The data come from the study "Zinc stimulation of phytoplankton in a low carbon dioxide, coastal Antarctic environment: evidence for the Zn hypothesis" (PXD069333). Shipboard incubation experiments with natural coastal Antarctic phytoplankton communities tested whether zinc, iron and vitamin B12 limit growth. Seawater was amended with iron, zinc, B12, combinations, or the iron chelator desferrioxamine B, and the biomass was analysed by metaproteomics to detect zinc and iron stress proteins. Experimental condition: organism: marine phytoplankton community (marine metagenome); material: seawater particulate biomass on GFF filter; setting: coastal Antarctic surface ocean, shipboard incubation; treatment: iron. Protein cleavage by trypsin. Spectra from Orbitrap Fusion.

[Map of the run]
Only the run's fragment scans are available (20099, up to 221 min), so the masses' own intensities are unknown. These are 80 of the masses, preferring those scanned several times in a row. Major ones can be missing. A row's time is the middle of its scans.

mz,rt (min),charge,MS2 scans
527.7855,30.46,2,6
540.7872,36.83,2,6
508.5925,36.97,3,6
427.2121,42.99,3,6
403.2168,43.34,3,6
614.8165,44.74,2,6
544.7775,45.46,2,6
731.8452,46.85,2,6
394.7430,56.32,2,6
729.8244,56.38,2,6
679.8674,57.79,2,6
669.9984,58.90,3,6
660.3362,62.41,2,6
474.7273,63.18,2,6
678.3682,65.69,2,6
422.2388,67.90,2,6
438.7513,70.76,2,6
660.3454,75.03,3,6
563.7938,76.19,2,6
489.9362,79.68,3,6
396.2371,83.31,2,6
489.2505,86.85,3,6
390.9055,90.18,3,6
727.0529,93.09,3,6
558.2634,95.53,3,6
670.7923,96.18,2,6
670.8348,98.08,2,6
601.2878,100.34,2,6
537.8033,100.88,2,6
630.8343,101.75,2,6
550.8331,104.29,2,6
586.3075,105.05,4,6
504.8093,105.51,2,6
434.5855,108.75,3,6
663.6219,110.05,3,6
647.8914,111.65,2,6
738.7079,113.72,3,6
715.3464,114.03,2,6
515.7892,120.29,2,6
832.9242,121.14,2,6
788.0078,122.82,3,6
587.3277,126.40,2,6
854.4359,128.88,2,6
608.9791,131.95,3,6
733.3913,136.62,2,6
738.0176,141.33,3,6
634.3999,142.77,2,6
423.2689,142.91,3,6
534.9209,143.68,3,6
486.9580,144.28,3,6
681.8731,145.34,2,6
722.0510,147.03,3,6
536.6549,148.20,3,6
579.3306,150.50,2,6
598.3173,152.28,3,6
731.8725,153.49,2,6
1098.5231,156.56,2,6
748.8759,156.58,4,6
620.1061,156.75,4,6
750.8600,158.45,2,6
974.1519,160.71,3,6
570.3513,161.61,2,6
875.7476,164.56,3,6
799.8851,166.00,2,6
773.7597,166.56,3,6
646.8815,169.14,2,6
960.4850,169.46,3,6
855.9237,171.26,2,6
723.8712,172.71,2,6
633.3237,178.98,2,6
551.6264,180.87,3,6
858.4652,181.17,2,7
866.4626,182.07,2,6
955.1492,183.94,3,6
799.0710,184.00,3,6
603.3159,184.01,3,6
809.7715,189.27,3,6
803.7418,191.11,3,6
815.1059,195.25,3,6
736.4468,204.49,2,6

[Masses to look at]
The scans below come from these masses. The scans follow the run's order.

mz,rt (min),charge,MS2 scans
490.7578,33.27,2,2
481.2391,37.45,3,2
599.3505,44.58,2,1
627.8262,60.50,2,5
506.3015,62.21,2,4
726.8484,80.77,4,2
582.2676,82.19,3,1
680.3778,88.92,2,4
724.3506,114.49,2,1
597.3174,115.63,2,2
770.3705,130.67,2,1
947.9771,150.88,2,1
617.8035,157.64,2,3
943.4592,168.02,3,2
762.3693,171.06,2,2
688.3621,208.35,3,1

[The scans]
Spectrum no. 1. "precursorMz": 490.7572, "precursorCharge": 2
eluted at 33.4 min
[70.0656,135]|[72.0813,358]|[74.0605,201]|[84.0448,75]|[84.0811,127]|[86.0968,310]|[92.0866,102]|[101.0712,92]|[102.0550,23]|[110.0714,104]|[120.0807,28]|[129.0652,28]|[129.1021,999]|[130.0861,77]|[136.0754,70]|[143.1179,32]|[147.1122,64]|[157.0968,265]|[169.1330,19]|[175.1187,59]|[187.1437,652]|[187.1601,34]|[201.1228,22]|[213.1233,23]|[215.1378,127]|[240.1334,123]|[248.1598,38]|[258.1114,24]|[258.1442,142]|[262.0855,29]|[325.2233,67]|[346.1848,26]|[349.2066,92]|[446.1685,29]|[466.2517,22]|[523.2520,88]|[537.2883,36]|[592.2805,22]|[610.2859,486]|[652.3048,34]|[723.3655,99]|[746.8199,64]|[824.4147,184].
Sequence: GVTISC[+71.0371]TTK
Estimated probability: 90%
Identified fragments: immonium V 72.0813, immonium T 74.0605, immonium K-NH3 84.0811, immonium L/I 86.0968, a2 129.1021, y1-NH3 130.0861, y1 147.1122, b2 157.0968, int TI-CO 187.1437, int VT 201.1228, int TI 215.1378, b3-H2O 240.1334, y2 248.1598, b3 258.1442, int SC[+71.0371] 262.0855, y3 349.2066, y4 523.2520, y5 610.2859, y6 723.3655, y7 824.4147

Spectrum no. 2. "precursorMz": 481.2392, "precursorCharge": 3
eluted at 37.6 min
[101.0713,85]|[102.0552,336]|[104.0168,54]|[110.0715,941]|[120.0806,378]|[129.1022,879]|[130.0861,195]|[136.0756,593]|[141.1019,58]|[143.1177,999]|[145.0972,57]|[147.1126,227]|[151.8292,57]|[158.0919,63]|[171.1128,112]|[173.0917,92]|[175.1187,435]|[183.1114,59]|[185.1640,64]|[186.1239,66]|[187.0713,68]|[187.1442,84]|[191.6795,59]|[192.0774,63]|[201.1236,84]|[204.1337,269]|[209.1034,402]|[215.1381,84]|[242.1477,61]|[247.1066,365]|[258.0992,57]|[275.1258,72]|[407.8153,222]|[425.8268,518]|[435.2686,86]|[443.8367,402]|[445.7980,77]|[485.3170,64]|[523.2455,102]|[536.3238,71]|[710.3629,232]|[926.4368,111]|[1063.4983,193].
Sequence: AVAHHTDC[+71.0371]TFIR
Estimated probability: 90%
Identified fragments: immonium H 110.0715, immonium F 120.0806, a2 143.1177, y1-NH3 158.0919, b2 171.1128, y1 175.1187, b3 242.1477, y3 435.2686, y8-H2O^2+ 523.2455, y4 536.3238, y5 710.3629, y7 926.4368, y8 1063.4983

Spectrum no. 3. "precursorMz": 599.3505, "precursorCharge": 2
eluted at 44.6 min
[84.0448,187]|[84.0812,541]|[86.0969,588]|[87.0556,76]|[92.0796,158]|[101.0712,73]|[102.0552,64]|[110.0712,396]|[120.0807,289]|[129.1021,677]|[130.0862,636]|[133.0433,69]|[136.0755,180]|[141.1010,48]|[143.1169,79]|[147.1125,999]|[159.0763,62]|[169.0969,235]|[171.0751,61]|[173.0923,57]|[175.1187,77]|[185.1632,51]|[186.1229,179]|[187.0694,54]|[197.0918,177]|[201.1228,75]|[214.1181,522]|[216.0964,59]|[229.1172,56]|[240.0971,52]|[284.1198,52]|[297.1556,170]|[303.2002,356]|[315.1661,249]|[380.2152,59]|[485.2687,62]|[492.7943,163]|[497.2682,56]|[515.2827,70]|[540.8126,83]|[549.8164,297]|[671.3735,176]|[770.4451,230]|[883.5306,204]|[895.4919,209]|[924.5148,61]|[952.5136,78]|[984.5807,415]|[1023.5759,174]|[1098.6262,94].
Sequence: VNTLVRPDGVK
Estimated probability: 99%
Identified fragments: immonium K-NH3 84.0812, immonium L/I 86.0969, immonium N 87.0556, y1-H2O 129.1021, y1-NH3 130.0862, y1 147.1125, a2 186.1229, b2-NH3 197.0918, b2 214.1181, int NT 216.0964, b3-H2O 297.1556, y3 303.2002, b3 315.1661, y9^2+ 492.7943, y5-H2O 497.2682, y5 515.2827, y10-H2O^2+ 540.8126, y10^2+ 549.8164, y6 671.3735, y7 770.4451, y8 883.5306, b8 895.4919, b9 952.5136, y9 984.5807, y10 1098.6262

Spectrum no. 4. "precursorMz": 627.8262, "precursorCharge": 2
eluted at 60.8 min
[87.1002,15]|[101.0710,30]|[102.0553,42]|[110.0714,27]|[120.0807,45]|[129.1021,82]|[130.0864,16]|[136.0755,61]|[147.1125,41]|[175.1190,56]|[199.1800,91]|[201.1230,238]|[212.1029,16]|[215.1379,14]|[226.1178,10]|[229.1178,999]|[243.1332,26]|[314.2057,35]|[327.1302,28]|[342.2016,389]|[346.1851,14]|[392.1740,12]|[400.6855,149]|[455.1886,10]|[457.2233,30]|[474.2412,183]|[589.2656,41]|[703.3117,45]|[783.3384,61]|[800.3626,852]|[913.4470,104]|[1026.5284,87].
Sequence: VEIIPNDQGNR
Estimated probability: 99%
Identified fragments: immonium Q 101.0710, immonium E 102.0553, y1 175.1190, a2 201.1230, int PN 212.1029, int EI-CO 215.1379, b2 229.1178, int EI 243.1332, a3 314.2057, int PND 327.1302, b3 342.2016, y3 346.1851, y7-NH3^2+ 392.1740, y7^2+ 400.6855, int PNDQ 455.1886, y8^2+ 457.2233, y4 474.2412, y5 589.2656, y6 703.3117, y7-NH3 783.3384, y7 800.3626, y8 913.4470, y9 1026.5284

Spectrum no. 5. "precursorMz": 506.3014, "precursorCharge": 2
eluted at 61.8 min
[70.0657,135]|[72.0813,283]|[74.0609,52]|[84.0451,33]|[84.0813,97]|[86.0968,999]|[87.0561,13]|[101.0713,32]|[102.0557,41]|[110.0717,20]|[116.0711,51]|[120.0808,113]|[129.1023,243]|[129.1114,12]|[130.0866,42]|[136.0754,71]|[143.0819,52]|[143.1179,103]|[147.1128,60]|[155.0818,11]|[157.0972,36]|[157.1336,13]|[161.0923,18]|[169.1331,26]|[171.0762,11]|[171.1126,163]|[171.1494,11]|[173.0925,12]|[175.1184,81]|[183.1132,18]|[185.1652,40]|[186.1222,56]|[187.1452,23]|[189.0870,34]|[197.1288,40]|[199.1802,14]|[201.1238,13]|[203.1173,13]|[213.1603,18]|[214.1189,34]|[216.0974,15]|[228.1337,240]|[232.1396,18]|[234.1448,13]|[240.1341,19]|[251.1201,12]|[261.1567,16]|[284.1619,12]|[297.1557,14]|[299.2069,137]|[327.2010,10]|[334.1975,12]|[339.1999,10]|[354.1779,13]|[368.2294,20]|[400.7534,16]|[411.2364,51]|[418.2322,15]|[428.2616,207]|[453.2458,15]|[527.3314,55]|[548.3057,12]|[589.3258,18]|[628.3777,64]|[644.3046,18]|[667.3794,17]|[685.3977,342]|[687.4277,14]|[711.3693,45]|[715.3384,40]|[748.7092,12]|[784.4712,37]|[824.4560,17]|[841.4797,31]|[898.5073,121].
Sequence: IGGVGTVPVGR
Estimated probability: 75%
Runners-up: anything else [25%]
Identified fragments: immonium P 70.0657, immonium V 72.0813, immonium T 74.0609, immonium L/I 86.0968, int GV-CO 129.1023, a2 143.1179, int GV 157.0972, int VP-CO 169.1331, b2 171.1126, y1 175.1184, int TV-H2O 183.1132, int VP 197.1288, int TV 201.1238, int GGV 214.1189, b3 228.1337, y2 232.1396, a4 299.2069, b4 327.2010, y7-H2O^2+ 334.1975, y4-NH3 411.2364, y4 428.2616, y5 527.3314, y6 628.3777, y7-H2O 667.3794, y7 685.3977, y8 784.4712, y9-NH3 824.4560, y9 841.4797, y10 898.5073

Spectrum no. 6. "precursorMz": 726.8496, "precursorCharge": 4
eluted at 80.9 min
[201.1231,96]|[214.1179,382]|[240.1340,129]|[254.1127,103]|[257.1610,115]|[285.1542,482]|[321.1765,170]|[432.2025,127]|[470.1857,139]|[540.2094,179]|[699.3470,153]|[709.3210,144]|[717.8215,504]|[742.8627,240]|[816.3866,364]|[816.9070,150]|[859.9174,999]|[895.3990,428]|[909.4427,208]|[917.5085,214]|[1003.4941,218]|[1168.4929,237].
Sequence: GVQQGQDWSTVSFSNRPQSAASSSHQK
Estimated probability: 90%
Identified fragments: int TV 201.1231, a3 257.1610, b3 285.1542, y13^2+ 699.3470, y14^2+ 742.8627, y15^2+ 816.3866, y16^2+ 859.9174, y17^2+ 909.4427, y19^2+ 1003.4941

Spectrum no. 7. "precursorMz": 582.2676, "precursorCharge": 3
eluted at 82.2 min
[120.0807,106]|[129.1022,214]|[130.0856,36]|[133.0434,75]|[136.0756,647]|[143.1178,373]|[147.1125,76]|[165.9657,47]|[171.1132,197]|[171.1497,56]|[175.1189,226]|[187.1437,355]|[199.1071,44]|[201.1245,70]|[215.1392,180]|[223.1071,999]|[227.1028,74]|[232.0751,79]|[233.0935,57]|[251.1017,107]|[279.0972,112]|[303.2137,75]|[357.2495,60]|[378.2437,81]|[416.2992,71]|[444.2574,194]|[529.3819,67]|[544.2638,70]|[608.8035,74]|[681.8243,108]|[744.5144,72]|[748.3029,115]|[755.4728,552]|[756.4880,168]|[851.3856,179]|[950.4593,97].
Sequence: SYYDAC[+57.0215]DDPEIIKR
Estimated probability: 99%
Identified fragments: immonium C(cam) 133.0434, immonium Y 136.0756, y1 175.1189, int PE-CO 199.1071, a2 223.1071, int PE 227.1028, int AC[+57.0215] 232.0751, b2-H2O 233.0935, b2 251.1017, int YD 279.0972, y2 303.2137, y6^2+ 378.2437, y3 416.2992, y4 529.3819, y10^2+ 608.8035, y6 755.4728

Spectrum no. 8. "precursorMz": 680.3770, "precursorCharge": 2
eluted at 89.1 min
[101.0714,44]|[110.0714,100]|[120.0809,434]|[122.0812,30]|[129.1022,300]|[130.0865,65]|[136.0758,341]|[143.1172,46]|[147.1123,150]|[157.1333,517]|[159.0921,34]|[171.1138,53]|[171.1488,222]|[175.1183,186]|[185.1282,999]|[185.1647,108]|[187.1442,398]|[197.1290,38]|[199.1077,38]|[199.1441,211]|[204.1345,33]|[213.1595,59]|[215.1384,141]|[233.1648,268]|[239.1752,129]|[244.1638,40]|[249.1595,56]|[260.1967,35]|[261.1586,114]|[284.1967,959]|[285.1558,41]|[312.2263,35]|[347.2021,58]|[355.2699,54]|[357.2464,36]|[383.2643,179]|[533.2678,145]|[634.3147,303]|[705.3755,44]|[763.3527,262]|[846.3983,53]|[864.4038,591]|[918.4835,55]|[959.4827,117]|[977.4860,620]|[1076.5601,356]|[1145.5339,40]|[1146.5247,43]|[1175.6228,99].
Sequence: AIVVLTETGETAR
Estimated probability: 99%
Identified fragments: a2 157.1333, int VV-CO 171.1488, y1 175.1183, b2 185.1282, int IV-CO 185.1647, int LT-CO 187.1442, int LT-H2O 197.1290, int VV 199.1441, int IV 213.1595, int LT 215.1384, b3 284.1967, int IVV 312.2263, y3 347.2021, a4 355.2699, b4 383.2643, y5 533.2678, y6 634.3147, y7 763.3527, y8-H2O 846.3983, y8 864.4038, y9-H2O 959.4827, y9 977.4860, y10 1076.5601, y11 1175.6228

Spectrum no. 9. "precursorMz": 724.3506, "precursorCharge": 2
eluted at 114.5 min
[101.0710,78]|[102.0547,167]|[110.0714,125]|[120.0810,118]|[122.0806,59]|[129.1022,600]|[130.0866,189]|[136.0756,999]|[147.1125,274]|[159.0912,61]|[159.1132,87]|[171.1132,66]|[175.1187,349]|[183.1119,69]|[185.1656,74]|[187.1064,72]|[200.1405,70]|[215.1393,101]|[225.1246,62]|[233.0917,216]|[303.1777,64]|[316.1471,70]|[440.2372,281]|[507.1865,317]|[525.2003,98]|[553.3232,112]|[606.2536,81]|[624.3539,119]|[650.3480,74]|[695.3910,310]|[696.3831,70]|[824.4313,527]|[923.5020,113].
Sequence: [-17.0265]-QYYSVEAAIHQR
Estimated probability: 99%
Identified fragments: immonium Q 101.0710, immonium E 102.0547, immonium H 110.0714, immonium Y 136.0756, int SV-CO 159.1132, y1 175.1187, int SV 187.1064, y2 303.1777, int SVE 316.1471, y3 440.2372, b4-H2O 507.1865, b4 525.2003, y4 553.3232, b5-H2O 606.2536, y5 624.3539, y6 695.3910, y7 824.4313, y8 923.5020

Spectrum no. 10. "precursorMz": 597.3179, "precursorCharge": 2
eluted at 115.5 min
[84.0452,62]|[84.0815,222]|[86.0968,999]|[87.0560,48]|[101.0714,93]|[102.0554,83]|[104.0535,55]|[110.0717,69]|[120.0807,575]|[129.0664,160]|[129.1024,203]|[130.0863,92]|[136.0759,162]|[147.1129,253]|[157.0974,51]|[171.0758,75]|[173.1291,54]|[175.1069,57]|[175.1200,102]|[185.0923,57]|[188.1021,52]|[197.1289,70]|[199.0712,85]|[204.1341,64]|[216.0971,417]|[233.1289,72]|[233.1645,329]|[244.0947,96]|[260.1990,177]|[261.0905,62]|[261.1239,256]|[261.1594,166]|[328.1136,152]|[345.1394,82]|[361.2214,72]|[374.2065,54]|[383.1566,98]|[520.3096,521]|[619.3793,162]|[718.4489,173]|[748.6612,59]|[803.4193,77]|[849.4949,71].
Sequence: TNEMVVPYLK
Estimated probability: 99%
Identified fragments: immonium E-H2O 84.0452, immonium K-NH3 84.0815, immonium L/I 86.0968, immonium N 87.0560, immonium E 102.0554, immonium M 104.0535, y1-H2O 129.1024, y1-NH3 130.0863, immonium Y 136.0759, y1 147.1129, a2 188.1021, int VP 197.1289, b2-NH3 199.0712, b2 216.0971, int PY-CO 233.1289, int NE 244.0947, y2 260.1990, int EM 261.0905, int PY 261.1239, b3-NH3 328.1136, b3 345.1394, int PYL 374.2065, y4 520.3096, y5 619.3793, y6 718.4489, y7 849.4949

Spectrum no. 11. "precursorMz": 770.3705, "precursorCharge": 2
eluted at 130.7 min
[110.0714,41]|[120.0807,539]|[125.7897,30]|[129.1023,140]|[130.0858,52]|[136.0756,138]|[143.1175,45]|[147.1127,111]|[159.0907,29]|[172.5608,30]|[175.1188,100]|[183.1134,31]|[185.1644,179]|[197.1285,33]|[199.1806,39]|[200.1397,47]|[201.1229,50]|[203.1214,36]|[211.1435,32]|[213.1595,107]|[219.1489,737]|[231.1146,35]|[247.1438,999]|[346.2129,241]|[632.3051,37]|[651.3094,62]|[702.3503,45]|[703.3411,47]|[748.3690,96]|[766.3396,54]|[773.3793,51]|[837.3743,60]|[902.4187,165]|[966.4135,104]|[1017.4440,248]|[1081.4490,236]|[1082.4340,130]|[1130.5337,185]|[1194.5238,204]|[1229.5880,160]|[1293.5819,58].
Sequence: MLVIDEADEM[+15.9949]LSR picked at isotope +2
Estimated probability: 99%
Identified fragments: y1 175.1188, y5 651.3094, y6 766.3396, y7-CH4SO 773.3793, y7 837.3743, y8-CH4SO 902.4187, y8 966.4135, y9-CH4SO 1017.4440, y9 1081.4490, y10-CH4SO 1130.5337, y10 1194.5238, y11-CH4SO 1229.5880, y11 1293.5819

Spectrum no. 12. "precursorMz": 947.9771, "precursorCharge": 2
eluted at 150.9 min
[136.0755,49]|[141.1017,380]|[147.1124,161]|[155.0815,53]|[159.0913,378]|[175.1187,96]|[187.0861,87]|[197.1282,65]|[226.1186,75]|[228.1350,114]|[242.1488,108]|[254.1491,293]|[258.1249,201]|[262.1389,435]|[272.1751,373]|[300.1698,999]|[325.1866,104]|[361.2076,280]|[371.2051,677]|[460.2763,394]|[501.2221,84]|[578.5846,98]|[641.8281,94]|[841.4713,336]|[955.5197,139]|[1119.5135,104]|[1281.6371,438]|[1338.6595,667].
Sequence: IWAWGPDNNGPNIVVDK
Estimated probability: 99%
Identified fragments: y1 147.1124, int GP 155.0815, immonium W 159.0913, int NI 228.1350, int WA 258.1249, y2 262.1389, a2 272.1751, b2 300.1698, int PNI 325.1866, y3 361.2076, b3 371.2051, y4 460.2763, int WAWG 501.2221, y8 841.4713, y9 955.5197, y12 1281.6371, y13 1338.6595

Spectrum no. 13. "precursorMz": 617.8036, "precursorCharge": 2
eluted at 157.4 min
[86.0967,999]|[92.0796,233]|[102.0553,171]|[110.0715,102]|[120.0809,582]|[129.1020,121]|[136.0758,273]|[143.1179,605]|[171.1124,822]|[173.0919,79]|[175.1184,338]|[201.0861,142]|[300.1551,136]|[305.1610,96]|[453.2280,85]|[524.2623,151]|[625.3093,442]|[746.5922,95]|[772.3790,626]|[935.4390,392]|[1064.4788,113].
Sequence: VAEYFTAMFR
Estimated probability: 99%
Identified fragments: immonium E 102.0553, immonium F 120.0809, immonium Y 136.0758, a2 143.1179, b2 171.1124, int TA 173.0919, y1 175.1184, int AE 201.0861, b3 300.1551, y2-NH3 305.1610, y3 453.2280, y4 524.2623, y5 625.3093, y6 772.3790, y7 935.4390, y8 1064.4788

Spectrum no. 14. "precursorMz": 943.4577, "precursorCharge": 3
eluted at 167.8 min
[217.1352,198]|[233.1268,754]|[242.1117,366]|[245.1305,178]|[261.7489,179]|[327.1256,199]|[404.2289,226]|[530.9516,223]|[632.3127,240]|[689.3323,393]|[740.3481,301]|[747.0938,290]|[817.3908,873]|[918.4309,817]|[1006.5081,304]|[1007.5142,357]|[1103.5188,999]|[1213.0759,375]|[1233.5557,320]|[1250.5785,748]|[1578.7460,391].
Sequence: SGPYGQIFRPDNFVFGQTGAGNNWAK
Estimated probability: 90%
Identified fragments: b3 242.1117, int PDN 327.1256, y3 404.2289, y5 632.3127, y6 689.3323, b13^2+ 740.3481, y8 817.3908, y9 918.4309, b9 1006.5081, b9 13C 1007.5142, y11 1103.5188, b23^2+ 1213.0759, y12-NH3 1233.5557, y12 1250.5785, b14 1578.7460

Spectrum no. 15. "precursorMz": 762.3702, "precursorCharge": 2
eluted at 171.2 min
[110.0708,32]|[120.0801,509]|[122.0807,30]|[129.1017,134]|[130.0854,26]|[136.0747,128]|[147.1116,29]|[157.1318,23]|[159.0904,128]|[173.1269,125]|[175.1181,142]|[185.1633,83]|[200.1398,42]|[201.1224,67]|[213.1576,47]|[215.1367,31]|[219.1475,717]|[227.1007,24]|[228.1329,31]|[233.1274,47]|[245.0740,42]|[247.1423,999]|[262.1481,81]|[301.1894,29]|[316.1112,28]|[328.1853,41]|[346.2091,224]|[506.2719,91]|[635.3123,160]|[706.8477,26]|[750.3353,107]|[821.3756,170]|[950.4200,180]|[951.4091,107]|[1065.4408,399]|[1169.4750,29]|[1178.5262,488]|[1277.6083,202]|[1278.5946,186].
Sequence: MLVIDEADEMLSR picked at isotope +2
Estimated probability: 99%
Identified fragments: y1 175.1181, y2 262.1481, int DEA 316.1112, int VID 328.1853, y4 506.2719, y5 635.3123, y6 750.3353, y7 821.3756, y8 950.4200, y9 1065.4408, y10 1178.5262, y11 1277.6083

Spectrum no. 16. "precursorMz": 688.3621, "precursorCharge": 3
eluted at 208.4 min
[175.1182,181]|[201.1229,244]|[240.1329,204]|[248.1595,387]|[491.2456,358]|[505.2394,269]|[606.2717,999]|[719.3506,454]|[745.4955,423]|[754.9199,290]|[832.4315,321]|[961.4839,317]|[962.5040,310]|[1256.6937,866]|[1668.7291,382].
Sequence: ATFNAVLGSLQELLDNETK
Estimated probability: 90%
Identified fragments: int SL 201.1229, y2 248.1595, y4 491.2456, b5 505.2394, y5 606.2717, y6 719.3506, y7 832.4315, y8 961.4839

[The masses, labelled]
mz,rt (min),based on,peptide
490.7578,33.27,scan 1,GVTISC[+71.0371]TTK
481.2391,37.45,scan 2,AVAHHTDC[+71.0371]TFIR
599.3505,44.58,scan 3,VNTLVRPDGVK
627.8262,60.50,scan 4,VEIIPNDQGNR
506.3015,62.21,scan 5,IGGVGTVPVGR (uncertain)
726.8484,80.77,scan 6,GVQQGQDWSTVSFSNRPQSAASSSHQK
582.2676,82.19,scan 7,SYYDAC[+57.0215]DDPEIIKR
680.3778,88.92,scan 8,AIVVLTETGETAR
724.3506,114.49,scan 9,[-17.0265]-QYYSVEAAIHQR
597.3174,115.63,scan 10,TNEMVVPYLK
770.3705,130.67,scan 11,MLVIDEADEM[+15.9949]LSR picked at isotope +2
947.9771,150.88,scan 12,IWAWGPDNNGPNIVVDK
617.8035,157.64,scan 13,VAEYFTAMFR
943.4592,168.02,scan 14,SGPYGQIFRPDNFVFGQTGAGNNWAK
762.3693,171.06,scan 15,MLVIDEADEMLSR picked at isotope +2
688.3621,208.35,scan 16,ATFNAVLGSLQELLDNETK